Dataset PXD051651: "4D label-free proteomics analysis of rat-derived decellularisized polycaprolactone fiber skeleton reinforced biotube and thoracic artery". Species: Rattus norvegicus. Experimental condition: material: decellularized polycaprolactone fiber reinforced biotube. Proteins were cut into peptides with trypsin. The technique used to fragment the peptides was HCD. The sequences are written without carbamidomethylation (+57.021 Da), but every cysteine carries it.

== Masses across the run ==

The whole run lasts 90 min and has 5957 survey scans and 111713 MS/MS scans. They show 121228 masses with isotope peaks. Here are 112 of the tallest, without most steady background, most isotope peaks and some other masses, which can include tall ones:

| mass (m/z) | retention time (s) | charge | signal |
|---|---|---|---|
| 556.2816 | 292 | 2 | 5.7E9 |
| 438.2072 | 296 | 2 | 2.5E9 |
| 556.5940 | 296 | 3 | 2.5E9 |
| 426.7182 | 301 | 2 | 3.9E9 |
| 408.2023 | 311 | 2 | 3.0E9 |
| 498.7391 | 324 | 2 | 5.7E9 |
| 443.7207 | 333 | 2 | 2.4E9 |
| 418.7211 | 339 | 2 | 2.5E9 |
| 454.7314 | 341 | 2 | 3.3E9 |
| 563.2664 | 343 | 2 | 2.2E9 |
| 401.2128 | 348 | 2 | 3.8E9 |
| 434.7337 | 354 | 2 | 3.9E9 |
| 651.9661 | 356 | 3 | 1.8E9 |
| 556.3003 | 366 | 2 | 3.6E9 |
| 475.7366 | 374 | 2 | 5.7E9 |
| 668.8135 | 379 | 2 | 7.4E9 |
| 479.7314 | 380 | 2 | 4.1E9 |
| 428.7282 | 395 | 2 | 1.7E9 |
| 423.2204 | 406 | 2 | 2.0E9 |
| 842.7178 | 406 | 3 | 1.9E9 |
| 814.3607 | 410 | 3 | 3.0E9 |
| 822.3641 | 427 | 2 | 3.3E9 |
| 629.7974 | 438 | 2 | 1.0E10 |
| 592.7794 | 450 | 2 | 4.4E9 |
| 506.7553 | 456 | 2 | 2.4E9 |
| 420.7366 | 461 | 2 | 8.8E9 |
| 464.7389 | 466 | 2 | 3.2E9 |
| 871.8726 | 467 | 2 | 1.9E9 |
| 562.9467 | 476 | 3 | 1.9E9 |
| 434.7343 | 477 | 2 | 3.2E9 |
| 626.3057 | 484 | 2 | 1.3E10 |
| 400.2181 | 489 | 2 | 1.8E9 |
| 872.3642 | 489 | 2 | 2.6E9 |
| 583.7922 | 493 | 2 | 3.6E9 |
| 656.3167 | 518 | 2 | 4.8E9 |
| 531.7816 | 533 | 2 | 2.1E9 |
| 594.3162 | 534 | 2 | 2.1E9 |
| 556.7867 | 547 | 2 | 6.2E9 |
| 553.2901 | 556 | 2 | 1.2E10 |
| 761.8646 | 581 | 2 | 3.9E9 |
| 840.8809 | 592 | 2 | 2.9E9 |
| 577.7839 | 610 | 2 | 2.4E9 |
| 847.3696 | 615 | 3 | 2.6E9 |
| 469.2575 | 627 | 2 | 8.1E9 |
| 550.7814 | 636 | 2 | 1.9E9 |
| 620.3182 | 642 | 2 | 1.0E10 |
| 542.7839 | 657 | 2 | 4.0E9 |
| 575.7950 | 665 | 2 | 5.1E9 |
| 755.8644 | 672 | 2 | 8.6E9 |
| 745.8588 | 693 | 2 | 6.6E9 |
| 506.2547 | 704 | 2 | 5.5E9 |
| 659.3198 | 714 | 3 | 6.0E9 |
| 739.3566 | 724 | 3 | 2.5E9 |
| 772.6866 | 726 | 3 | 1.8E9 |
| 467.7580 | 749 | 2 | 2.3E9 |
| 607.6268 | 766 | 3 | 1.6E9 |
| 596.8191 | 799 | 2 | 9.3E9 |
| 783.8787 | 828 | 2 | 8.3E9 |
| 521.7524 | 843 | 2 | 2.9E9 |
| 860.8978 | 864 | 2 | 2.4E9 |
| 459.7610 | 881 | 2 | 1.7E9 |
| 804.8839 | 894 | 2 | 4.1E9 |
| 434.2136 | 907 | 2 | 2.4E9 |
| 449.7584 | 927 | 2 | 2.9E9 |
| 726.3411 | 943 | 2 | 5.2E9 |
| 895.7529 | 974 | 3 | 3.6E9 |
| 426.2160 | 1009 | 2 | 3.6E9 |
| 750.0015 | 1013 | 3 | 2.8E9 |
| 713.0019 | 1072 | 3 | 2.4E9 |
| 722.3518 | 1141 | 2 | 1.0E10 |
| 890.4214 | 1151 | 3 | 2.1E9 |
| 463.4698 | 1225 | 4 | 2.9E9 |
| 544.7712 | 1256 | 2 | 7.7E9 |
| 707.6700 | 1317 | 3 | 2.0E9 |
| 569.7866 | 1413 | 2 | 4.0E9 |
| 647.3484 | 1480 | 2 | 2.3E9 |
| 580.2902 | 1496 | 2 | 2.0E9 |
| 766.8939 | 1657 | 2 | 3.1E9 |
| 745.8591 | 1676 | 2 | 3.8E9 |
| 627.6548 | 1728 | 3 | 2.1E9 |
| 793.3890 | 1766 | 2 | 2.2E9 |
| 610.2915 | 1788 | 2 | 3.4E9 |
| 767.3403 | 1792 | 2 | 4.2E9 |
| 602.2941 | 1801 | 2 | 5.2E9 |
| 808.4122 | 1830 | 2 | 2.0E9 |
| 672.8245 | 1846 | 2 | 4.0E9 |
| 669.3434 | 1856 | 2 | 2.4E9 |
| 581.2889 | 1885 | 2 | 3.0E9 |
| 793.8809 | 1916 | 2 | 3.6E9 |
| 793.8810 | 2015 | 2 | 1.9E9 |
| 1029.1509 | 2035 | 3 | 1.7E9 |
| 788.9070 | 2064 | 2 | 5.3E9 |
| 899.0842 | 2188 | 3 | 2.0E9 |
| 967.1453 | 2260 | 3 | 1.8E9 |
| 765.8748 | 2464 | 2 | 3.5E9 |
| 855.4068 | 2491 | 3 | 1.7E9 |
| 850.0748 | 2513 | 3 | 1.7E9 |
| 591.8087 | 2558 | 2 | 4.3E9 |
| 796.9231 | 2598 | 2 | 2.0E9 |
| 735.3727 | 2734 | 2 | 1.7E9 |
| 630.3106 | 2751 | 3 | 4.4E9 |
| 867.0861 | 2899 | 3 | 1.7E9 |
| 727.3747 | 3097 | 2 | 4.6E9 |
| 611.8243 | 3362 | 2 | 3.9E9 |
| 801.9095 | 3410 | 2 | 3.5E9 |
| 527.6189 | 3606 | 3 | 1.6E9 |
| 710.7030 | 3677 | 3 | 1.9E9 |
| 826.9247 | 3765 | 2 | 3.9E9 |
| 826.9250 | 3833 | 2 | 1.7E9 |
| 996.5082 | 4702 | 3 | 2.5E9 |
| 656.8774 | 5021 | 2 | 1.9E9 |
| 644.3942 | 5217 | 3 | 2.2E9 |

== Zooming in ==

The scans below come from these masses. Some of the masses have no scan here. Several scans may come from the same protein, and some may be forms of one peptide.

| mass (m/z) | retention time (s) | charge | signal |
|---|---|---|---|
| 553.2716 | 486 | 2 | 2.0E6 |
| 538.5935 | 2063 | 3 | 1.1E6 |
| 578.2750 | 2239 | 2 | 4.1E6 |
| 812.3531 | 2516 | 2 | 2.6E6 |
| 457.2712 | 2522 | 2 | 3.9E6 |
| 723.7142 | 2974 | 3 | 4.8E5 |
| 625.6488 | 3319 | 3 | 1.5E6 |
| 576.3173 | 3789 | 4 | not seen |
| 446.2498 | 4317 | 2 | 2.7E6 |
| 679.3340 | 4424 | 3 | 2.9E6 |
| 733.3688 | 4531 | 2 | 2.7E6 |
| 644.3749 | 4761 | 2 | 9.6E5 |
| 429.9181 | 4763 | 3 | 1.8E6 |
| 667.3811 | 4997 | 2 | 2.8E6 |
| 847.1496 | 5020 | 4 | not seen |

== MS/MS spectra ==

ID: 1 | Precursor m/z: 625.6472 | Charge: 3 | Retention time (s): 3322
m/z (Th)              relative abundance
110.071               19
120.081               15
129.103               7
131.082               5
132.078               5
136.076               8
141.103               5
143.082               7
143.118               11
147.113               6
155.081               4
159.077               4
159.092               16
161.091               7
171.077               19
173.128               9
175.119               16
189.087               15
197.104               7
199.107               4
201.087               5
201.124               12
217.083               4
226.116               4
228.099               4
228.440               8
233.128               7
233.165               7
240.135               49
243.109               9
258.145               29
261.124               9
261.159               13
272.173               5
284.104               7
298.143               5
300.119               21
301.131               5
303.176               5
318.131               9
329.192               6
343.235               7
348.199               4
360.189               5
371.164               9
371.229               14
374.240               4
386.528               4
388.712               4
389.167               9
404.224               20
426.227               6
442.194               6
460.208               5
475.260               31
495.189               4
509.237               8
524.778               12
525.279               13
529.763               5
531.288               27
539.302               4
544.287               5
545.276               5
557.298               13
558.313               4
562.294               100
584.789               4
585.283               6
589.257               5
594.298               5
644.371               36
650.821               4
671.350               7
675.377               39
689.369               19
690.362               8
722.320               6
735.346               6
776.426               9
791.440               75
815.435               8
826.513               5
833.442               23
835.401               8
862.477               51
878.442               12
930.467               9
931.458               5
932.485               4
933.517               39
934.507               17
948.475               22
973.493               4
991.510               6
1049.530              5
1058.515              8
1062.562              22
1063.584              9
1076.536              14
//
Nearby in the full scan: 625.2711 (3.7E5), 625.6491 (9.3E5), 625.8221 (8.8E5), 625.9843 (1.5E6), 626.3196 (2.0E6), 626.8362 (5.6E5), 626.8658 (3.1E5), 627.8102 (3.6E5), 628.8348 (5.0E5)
First choice: GSLLWNQQDGTLSATQR, 99%
Annotated peaks:
  159.092 imm(W)
  175.119 y1
  240.135 b3-H2O
  258.145 b3
  303.176 y2
  329.192 y6-H2O++
  343.235 a4
  371.164 internal NQQ
  371.229 b4
  388.712 y7++
  404.224 y3
  475.260 y4
  529.763 y10-H2O++
  539.302 b5-H2O
  544.287 y5-H2O
  545.276 y5-NH3
  557.298 b5
  562.294 y5
  650.821 y12-H2O++
  671.350 b6
  675.377 y6
  776.426 y7
  815.435 y8-H2O
  833.442 y8
  930.467 y9-H2O
  931.458 y9-NH3
  948.475 y9
  1058.515 y10-H2O
  1076.536 y10

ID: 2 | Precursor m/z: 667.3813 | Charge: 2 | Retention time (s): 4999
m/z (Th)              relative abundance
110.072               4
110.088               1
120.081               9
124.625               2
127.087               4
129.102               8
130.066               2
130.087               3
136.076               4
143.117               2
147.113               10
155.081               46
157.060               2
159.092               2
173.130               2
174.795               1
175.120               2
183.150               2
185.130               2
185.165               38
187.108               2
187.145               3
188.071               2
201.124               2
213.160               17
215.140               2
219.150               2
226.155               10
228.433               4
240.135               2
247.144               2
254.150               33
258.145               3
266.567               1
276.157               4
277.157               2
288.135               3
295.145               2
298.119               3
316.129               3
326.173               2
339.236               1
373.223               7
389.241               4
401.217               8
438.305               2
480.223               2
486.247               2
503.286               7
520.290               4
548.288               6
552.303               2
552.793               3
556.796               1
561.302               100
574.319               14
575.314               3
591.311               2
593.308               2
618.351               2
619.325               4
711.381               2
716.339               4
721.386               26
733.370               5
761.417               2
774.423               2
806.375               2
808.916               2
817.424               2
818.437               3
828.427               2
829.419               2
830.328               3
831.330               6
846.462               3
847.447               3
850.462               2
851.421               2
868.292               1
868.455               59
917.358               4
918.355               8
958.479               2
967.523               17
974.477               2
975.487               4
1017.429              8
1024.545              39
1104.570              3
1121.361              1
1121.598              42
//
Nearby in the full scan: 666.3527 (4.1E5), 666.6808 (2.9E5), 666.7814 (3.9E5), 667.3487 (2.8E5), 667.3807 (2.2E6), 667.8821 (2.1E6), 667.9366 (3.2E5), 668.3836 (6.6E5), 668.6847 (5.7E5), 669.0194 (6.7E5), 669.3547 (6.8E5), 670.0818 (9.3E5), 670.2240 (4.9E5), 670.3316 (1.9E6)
First choice: VLPGVFFANLEK, 99%
Annotated peaks:
  120.081 imm(F)
  127.087 internal PG-CO
  129.102 y1-H2O
  130.087 y1-NH3
  147.113 y1
  155.081 internal PG
  185.165 a2
  213.160 b2
  219.150 internal VF-CO
  247.144 internal VF
  254.150 internal PGV
  258.145 y2-H2O
  276.157 y2
  295.145 internal FF
  389.241 y3
  401.217 internal PGVF
  480.223 internal FFAN
  503.286 y4
  548.288 internal PGVFF
  552.303 y10-H2O++
  552.793 y10-NH3++
  561.302 y10++
  574.319 y5
  619.325 internal PGVFFA
  721.386 y6
  851.421 y7-NH3
  868.455 y7
  967.523 y8
  1024.545 y9
  1104.570 y10-NH3
  1121.598 y10

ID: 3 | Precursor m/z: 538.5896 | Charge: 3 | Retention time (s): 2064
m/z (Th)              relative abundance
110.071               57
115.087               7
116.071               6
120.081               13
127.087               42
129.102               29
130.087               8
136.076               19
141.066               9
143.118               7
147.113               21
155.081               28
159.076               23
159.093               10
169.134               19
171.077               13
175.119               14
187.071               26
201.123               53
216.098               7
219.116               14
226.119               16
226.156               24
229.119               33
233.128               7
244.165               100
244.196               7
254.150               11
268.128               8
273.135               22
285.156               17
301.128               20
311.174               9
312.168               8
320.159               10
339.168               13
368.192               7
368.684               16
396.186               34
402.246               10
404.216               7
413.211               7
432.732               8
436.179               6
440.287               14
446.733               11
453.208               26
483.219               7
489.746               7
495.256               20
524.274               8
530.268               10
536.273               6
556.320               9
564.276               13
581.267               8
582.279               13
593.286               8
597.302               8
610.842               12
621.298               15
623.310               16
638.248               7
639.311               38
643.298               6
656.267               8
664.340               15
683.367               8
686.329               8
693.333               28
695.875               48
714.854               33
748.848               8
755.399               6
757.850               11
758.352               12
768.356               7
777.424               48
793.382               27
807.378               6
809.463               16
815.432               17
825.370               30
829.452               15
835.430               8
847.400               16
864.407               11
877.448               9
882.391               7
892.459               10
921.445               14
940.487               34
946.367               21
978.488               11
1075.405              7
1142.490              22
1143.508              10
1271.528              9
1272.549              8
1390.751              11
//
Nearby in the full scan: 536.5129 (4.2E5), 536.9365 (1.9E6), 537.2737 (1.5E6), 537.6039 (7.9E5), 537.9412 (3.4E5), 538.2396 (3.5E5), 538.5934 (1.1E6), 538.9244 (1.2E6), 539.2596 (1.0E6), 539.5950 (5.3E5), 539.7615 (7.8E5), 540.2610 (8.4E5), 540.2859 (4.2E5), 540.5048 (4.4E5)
First choice: VETNYDHWEPVPK, 99%
Annotated peaks:
  110.071 imm(H)
  129.102 y1-H2O
  130.087 y1-NH3
  136.076 imm(Y)
  147.113 y1
  159.093 imm(W)
  201.123 a2
  226.156 y2-H2O
  229.119 b2
  244.165 y2
  440.287 y4
  446.733 y7++
  693.333 y11++
  748.848 y12-H2O++
  755.399 y6
  757.850 y12++
  758.352 y12++ iso1
  807.378 p++
  892.459 y7
  1271.528 b10

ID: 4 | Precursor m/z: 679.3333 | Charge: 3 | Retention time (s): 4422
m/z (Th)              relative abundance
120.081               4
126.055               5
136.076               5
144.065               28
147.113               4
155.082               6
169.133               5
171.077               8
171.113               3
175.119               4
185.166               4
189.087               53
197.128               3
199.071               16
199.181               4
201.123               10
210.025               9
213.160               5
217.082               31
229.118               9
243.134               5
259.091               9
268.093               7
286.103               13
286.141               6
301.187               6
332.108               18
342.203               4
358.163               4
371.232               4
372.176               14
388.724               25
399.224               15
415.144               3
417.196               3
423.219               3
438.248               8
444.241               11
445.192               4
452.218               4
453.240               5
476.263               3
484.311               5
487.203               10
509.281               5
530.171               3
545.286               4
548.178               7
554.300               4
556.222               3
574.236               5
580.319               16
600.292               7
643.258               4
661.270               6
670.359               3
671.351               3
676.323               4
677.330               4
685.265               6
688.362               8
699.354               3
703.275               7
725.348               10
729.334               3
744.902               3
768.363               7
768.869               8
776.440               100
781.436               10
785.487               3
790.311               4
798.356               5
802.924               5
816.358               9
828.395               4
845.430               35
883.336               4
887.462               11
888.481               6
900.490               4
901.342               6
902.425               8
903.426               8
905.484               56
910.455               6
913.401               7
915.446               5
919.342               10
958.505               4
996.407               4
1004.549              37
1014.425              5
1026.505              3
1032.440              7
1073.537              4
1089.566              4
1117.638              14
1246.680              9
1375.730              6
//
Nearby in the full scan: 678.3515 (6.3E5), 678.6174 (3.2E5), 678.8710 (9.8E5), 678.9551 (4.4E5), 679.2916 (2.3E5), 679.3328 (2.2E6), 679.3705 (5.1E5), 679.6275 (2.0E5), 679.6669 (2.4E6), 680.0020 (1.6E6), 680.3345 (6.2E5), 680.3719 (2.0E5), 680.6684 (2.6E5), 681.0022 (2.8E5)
First choice: DTSEDIEELVEPVAAHGPK, 99%
Annotated peaks:
  147.113 y1
  155.082 internal GP
  169.133 internal PV-CO
  171.113 internal VA
  185.166 internal LV-CO
  189.087 a2
  197.128 internal PV
  199.071 b2-H2O
  201.123 internal DI-CO
  213.160 internal LV
  217.082 b2
  229.118 internal DI
  243.134 internal IE
  259.091 internal EE
  286.103 b3-H2O
  301.187 y3
  332.108 internal SED
  342.203 internal ELV
  358.163 internal EDI
  372.176 internal IEE
  388.724 y8++
  415.144 b4-H2O
  438.248 y4
  444.241 y9-H2O++
  445.192 internal SEDI
  453.240 y9++
  476.263 internal PVAAH
  487.203 internal EDIE
  509.281 y5
  530.171 b5-H2O
  548.178 b5
  580.319 y6
  643.258 b6-H2O
  661.270 b6
  688.362 y13++
  744.902 y14++
  776.440 y8
  790.311 b7
  887.462 y9-H2O
  901.342 b8-H2O
  905.484 y9
  910.455 y17++
  919.342 b8
  1004.549 y10
  1014.425 b9-H2O
  1032.440 b9
  1117.638 y11
  1246.680 y12
  1375.730 y13

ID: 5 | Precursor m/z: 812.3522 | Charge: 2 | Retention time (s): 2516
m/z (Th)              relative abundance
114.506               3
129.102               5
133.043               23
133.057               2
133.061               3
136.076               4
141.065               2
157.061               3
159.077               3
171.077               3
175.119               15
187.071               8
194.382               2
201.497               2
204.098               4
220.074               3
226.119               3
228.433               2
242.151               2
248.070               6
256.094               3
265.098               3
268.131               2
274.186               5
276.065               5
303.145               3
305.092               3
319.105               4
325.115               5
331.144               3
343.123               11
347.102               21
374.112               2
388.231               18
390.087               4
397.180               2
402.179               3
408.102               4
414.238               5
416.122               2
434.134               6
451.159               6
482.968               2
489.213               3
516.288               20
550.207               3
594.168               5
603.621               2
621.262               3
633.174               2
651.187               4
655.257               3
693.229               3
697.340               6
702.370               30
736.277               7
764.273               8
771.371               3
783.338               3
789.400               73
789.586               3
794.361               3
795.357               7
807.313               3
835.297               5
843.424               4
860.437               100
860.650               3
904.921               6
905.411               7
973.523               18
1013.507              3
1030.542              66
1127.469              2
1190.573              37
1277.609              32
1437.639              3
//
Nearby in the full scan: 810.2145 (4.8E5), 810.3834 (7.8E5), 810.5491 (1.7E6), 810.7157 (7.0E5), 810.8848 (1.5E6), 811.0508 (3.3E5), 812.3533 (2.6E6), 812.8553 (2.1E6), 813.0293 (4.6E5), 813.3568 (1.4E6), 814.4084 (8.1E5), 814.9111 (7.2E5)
First choice: ADCSCGLASWQNVR, 99%
Annotated peaks:
  133.043 imm(C(cam))
  159.077 a2
  175.119 y1
  187.071 b2
  220.074 internal CS-CO
  242.151 internal GLA
  248.070 internal CS
  274.186 y2
  276.065 internal DC
  305.092 internal SCG
  319.105 a3
  331.144 internal CGL
  347.102 b3
  388.231 y3
  390.087 internal CSC-H2O
  402.179 internal SWQ
  408.102 internal CSC
  416.122 b4-H2O
  434.134 b4
  516.288 y4
  594.168 b5
  633.174 b6-H2O
  651.187 b6
  702.370 y5
  736.277 a7
  764.273 b7
  789.400 y6
  860.437 y7
  973.523 y8
  1013.507 y9-NH3
  1030.542 y9
  1190.573 y10
  1277.609 y11
  1437.639 y12

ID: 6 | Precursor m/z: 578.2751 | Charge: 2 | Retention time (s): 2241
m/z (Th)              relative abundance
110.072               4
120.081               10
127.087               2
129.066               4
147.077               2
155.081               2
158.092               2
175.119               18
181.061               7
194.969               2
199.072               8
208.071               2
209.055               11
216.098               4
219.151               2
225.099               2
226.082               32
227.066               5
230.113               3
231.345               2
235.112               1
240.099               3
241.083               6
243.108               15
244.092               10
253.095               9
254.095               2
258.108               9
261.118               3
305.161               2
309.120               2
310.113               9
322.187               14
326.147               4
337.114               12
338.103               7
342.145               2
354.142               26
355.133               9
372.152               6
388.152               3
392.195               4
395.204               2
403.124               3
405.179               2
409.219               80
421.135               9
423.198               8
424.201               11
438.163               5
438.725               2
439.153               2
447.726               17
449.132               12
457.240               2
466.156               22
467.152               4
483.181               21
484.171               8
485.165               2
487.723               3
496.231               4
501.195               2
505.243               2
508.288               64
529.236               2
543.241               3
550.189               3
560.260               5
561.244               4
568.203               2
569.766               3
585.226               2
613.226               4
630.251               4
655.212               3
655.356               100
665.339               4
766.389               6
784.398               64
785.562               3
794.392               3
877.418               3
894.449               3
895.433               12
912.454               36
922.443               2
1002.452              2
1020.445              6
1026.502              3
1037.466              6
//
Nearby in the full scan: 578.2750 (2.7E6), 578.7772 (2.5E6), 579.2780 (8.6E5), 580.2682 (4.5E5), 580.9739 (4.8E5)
First choice: ENQEFVSFR, 99%
Annotated peaks:
  120.081 imm(F)
  158.092 y1-NH3
  175.119 y1
  216.098 a2
  226.082 b2-H2O
  227.066 b2-NH3
  230.113 internal QE-CO
  240.099 internal QE-H2O
  243.108 internal NQ
  244.092 b2
  258.108 internal QE
  305.161 y2-NH3
  322.187 y2
  354.142 b3-H2O
  372.152 b3
  392.195 y3-NH3
  405.179 internal QEF
  409.219 y3
  447.726 y7-H2O++
  483.181 b4-H2O
  484.171 b4-NH3
  501.195 b4
  505.243 y8-NH3++
  508.288 y4
  569.766 p-NH3++
  630.251 b5-H2O
  655.356 y5
  766.389 y6-H2O
  784.398 y6
  894.449 y7-H2O
  895.433 y7-NH3
  912.454 y7
  1026.502 y8

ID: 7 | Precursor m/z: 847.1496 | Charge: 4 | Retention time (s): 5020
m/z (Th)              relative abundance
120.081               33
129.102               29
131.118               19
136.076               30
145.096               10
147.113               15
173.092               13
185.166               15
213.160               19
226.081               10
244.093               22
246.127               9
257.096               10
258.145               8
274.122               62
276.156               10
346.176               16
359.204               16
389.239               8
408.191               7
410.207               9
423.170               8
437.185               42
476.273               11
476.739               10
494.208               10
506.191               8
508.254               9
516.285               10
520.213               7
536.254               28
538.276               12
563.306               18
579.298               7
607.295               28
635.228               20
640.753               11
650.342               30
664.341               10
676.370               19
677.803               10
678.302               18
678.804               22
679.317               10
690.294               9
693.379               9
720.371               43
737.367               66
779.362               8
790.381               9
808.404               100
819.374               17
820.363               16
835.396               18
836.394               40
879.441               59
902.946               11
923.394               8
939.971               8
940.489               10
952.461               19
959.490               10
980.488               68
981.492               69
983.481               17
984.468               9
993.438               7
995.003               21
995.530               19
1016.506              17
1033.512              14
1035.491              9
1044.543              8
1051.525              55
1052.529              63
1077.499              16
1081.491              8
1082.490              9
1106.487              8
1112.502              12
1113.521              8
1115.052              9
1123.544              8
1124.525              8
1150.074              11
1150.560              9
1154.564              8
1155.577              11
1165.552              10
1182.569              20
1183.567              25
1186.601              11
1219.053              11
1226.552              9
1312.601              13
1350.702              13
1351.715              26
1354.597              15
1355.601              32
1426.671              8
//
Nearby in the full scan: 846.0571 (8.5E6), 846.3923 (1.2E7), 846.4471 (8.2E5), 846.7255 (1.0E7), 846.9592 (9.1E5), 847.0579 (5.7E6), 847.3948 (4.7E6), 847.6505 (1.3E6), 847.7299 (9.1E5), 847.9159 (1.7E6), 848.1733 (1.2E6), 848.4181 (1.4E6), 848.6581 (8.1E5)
First choice: GVGADGHEAEGCGTVALLLEHSFEIGDGANFQK, 90%
Annotated peaks:
  120.081 imm(F)
  129.102 a2
  147.113 y1
  258.145 y2-NH3
  640.753 b14-H2O++
  664.341 y6
  690.294 b15-H2O++
  779.362 y7
  819.374 y8-NH3
  836.394 y8
  902.946 y16++
  923.394 b10
  959.490 y17++
  995.003 y18++
  1044.543 y19++
  1115.052 y21-NH3++
  1219.053 b24++
  1312.601 y12

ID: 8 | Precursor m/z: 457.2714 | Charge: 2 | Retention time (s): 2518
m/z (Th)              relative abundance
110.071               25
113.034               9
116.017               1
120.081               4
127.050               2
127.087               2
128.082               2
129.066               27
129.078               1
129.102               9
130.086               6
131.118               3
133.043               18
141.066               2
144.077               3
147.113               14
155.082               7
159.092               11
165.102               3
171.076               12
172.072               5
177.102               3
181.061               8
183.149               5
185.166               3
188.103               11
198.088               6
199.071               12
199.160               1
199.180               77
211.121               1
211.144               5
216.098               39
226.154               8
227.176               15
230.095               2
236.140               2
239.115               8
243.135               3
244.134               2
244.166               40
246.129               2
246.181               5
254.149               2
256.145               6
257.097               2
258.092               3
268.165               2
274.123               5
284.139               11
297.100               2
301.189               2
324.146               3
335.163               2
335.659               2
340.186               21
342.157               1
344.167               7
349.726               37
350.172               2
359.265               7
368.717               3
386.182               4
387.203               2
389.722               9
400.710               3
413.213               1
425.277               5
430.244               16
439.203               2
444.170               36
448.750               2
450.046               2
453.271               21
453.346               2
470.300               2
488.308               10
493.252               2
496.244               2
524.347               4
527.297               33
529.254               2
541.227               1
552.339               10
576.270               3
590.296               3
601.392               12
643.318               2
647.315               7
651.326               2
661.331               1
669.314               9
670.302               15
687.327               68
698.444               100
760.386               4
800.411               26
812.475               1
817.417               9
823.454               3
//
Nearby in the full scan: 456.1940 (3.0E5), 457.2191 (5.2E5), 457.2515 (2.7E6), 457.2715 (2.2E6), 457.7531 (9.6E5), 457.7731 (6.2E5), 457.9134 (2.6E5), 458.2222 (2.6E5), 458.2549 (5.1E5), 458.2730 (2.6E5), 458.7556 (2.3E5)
First choice: TNPLEIVK, 99%
Annotated peaks:
  129.102 y1-H2O
  130.086 y1-NH3
  147.113 y1
  188.103 a2
  198.088 b2-H2O
  199.071 b2-NH3
  216.098 b2
  246.181 y2
  340.186 internal PLE
  349.726 y6++
  359.265 y3
  453.271 internal PLEI
  470.300 y4-H2O
  488.308 y4
  552.339 internal PLEIV
  601.392 y5
  698.444 y6

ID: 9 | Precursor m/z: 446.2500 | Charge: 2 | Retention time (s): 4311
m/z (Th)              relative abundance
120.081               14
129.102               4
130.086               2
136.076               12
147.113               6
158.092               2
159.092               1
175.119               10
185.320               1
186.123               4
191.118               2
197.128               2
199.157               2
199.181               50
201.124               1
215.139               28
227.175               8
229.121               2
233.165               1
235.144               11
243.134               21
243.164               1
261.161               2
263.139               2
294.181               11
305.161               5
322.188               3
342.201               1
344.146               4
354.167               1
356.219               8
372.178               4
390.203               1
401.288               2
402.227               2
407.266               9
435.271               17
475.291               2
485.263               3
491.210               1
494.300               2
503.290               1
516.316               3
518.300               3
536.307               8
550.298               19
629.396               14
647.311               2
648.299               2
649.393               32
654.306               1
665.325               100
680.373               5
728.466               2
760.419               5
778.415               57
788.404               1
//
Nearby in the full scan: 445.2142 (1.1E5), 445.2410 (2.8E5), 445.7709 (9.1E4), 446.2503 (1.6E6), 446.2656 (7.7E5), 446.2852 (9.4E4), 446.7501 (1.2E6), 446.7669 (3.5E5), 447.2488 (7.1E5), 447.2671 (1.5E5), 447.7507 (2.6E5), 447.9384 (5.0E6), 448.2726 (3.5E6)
First choice: LLDDLFR, 99%
Annotated peaks:
  120.081 imm(F)
  158.092 y1-NH3
  175.119 y1
  199.181 a2
  201.124 internal LD-CO
  227.175 b2
  229.121 internal LD
  233.165 internal LF-CO
  261.161 internal LF
  305.161 y2-NH3
  322.188 y2
  342.201 b3
  344.146 internal LDD
  435.271 y3
  491.210 internal DDLF
  550.298 y4
  647.311 y5-H2O
  648.299 y5-NH3
  665.325 y5
  778.415 y6

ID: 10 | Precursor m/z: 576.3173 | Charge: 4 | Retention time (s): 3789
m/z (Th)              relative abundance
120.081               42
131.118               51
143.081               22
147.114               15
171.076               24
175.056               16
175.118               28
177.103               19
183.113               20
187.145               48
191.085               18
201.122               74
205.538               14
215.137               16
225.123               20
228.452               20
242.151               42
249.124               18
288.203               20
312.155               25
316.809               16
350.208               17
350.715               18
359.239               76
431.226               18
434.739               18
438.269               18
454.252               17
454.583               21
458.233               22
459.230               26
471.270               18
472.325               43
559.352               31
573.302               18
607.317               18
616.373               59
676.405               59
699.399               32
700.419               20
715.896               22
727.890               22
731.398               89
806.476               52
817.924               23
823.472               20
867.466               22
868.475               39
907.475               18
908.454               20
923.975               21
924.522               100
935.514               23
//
First choice: LQTLIVTHNHLDSVDGSLALR, 99%
Annotated peaks:
  175.118 y1
  225.123 b2-NH3
  242.151 b2
  288.203 y2
  359.239 y3
  438.269 b4-H2O
  472.325 y4
  559.352 y5
  573.302 y11++
  616.373 y6
  727.890 b13-H2O++
  731.398 y7
  817.924 y15++
  867.466 y16++
  907.475 b17-NH3++
  923.975 y17++

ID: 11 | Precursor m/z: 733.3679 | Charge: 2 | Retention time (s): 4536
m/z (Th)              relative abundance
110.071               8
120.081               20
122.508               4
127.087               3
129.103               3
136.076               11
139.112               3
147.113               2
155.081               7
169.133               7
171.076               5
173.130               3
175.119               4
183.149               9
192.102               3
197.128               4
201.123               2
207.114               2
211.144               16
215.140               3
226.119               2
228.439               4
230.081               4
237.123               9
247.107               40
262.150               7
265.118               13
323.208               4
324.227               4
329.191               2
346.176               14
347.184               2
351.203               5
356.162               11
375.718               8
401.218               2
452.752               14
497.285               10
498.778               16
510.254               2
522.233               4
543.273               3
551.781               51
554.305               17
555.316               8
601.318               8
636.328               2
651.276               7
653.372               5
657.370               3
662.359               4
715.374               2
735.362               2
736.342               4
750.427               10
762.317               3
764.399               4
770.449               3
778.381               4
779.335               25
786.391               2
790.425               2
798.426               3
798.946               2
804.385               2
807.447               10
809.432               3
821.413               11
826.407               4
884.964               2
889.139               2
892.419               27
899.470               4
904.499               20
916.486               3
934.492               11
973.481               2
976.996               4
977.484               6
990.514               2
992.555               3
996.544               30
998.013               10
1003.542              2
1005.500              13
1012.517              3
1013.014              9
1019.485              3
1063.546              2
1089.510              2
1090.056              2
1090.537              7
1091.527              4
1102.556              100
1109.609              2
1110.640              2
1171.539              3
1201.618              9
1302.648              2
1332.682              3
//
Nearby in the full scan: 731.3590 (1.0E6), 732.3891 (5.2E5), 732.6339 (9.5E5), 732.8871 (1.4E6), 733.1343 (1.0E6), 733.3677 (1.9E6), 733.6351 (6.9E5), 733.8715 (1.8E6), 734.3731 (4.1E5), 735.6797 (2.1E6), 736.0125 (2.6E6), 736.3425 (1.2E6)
First choice: YTVPLIQEMESR, 99%
Annotated peaks:
  136.076 imm(Y)
  169.133 internal VP-CO
  173.130 internal TV-CO
  175.119 y1
  183.149 internal PL-CO
  197.128 internal VP
  201.123 internal TV
  211.144 internal PL
  237.123 a2
  247.107 b2-H2O
  262.150 y2
  265.118 b2
  324.227 internal PLI
  346.176 b3-H2O
  522.233 y4
  543.273 y9-NH3++
  551.781 y9++
  601.318 y10++
  651.276 y5
  779.335 y6
  892.419 y7
  1005.500 y8
  1102.556 y9
  1201.618 y10

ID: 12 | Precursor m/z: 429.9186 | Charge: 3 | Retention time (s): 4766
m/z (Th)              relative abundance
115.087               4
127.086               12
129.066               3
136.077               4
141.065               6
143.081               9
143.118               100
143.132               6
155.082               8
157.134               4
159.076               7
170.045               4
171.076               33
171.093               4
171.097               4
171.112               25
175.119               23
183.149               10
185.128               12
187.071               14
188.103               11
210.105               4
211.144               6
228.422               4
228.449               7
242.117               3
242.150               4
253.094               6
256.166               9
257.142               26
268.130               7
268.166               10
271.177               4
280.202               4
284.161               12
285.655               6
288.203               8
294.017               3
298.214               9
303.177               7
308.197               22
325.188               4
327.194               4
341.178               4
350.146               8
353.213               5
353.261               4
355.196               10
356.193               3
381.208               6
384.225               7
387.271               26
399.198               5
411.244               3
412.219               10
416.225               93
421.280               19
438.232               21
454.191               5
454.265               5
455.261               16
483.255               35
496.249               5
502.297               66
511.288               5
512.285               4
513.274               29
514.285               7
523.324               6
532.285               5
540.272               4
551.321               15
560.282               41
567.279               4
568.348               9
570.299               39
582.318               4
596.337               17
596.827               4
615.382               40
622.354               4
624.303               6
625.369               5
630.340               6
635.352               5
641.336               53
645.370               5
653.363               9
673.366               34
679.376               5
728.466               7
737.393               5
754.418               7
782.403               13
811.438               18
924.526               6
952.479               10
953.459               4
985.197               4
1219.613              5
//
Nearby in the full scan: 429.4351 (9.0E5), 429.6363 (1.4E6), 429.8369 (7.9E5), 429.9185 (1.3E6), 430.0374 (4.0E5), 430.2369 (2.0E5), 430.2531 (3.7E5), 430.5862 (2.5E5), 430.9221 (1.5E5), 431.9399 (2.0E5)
First choice: DHPPLLLDVLR, 99%
Annotated peaks:
  175.119 y1
  253.094 b2
  271.177 y2-NH3
  288.203 y2
  308.197 y5++
  350.146 b3
  387.271 y3
  421.280 y7++
  502.297 y4
  532.285 a5
  560.282 b5
  615.382 y5
  645.370 a6
  673.366 b6
  728.466 y6

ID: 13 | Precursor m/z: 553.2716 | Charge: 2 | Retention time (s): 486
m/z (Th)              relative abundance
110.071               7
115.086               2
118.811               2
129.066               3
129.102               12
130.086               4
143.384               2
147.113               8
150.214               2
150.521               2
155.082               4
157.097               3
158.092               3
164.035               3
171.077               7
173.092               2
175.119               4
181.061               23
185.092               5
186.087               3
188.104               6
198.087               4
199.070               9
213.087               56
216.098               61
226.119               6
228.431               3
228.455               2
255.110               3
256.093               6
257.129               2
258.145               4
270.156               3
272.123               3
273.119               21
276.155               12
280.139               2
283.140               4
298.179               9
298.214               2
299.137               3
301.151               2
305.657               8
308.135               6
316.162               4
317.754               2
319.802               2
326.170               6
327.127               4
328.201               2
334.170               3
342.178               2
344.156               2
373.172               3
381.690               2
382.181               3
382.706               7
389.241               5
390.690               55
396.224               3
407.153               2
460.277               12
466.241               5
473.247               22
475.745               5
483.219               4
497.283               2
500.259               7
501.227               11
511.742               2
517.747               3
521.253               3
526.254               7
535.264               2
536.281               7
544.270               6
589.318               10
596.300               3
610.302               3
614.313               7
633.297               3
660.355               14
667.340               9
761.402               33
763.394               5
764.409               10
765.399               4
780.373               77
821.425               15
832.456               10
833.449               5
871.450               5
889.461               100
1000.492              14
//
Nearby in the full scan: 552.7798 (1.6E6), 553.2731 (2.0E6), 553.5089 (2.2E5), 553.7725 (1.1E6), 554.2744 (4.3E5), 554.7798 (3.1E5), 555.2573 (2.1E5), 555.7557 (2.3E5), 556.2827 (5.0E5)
First choice: SQEKDELEK, 98%
Annotated peaks:
  129.102 y1-H2O
  130.086 y1-NH3
  147.113 y1
  188.104 a2
  198.087 b2-H2O
  199.070 b2-NH3
  216.098 b2
  258.145 y2-H2O
  276.155 y2
  327.127 b3-H2O
  373.172 internal EKD
  389.241 y3
  501.227 internal QEKD
  544.270 p-H2O++
  761.402 y6
  1000.492 y8-H2O

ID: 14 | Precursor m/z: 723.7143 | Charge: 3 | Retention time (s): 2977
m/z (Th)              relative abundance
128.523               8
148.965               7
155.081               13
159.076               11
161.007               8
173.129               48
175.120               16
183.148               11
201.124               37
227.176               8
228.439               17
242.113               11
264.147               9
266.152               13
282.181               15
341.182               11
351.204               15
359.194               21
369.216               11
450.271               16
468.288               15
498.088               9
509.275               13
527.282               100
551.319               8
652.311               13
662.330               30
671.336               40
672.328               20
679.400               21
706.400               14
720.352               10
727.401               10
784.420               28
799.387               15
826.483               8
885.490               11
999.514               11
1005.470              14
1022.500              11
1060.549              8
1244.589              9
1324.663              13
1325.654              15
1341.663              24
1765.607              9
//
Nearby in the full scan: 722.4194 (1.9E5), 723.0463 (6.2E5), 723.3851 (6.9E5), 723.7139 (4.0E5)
First choice: TVGTPIASVPGSTNTGTVPGPEK selected as M+2, 90%
Annotated peaks:
  155.081 internal PG
  159.076 internal GT
  173.129 a2
  201.124 b2
  242.113 internal PGS
  264.147 y5++
  282.181 internal PIA
  341.182 b4-H2O
  351.204 internal VPGP
  359.194 b4
  369.216 internal GTPI
  509.275 y5-H2O
  527.282 y5
  551.319 b6-H2O
  662.330 y14-H2O++
  671.336 y14++
  727.401 b8
  784.420 y8
  999.514 y10
  1341.663 y14

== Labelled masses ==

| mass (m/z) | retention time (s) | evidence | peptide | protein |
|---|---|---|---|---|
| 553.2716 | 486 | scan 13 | SQEKDELEK | Acin1 |
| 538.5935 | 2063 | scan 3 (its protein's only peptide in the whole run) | VETNYDHWEPVPK | Naaa (rests on one peptide) |
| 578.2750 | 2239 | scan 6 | ENQEFVSFR | Nipsnap2 |
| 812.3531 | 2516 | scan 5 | ADCSCGLASWQNVR | Lrrc25 |
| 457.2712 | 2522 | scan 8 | TNPLEIVK | Slc25a12 (or a close relative) |
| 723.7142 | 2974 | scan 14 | TVGTPIASVPGSTNTGTVPGPEK selected as M+2 | Psmd1 |
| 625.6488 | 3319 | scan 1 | GSLLWNQQDGTLSATQR | Emc10 |
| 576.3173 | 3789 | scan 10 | LQTLIVTHNHLDSVDGSLALR | Lrrc25 |
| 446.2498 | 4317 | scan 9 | LLDDLFR | Acin1 |
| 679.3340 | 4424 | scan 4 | DTSEDIEELVEPVAAHGPK | Psmd1 |
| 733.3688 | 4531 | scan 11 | YTVPLIQEMESR | Nipsnap2 |
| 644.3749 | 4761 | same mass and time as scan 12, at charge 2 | DHPPLLLDVLR | Pex11b |
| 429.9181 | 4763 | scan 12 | DHPPLLLDVLR | Pex11b |
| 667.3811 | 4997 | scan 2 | VLPGVFFANLEK | Lrrc25 |
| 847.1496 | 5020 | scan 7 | GVGADGHEAEGCGTVALLLEHSFEIGDGANFQK | Emc10 |

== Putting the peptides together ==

- Scans 1 and 7: 2 peptides of ER membrane protein complex subunit 10 (Emc10, Q6AYH6). These scans cover residues 38-70 and 72-88 of its 258 residues.
- Scans 2, 5 and 10: 3 peptides of Leucine rich repeat containing 25 (Lrrc25, A0A8I5ZL91). These scans cover residues 97-129 and 136-149 of its 325 residues.
- Scans 4 and 14: 2 peptides of 26S proteasome non-ATPase regulatory subunit 1 (Psmd1, O88761). These scans cover residues 270-292 and 916-934 of its 953 residues.
- Scans 6 and 11: 2 peptides of Glioblastoma amplified sequence (Nipsnap2, Q5RK08). These scans cover residues 141-149 and 259-270 of its 281 residues.
- Scans 9 and 13: 2 peptides of Apoptotic chromatin condensation inducer in the nucleus (Acin1, E9PST5). These scans cover residues 330-338 and 1210-1216 of its 1339 residues.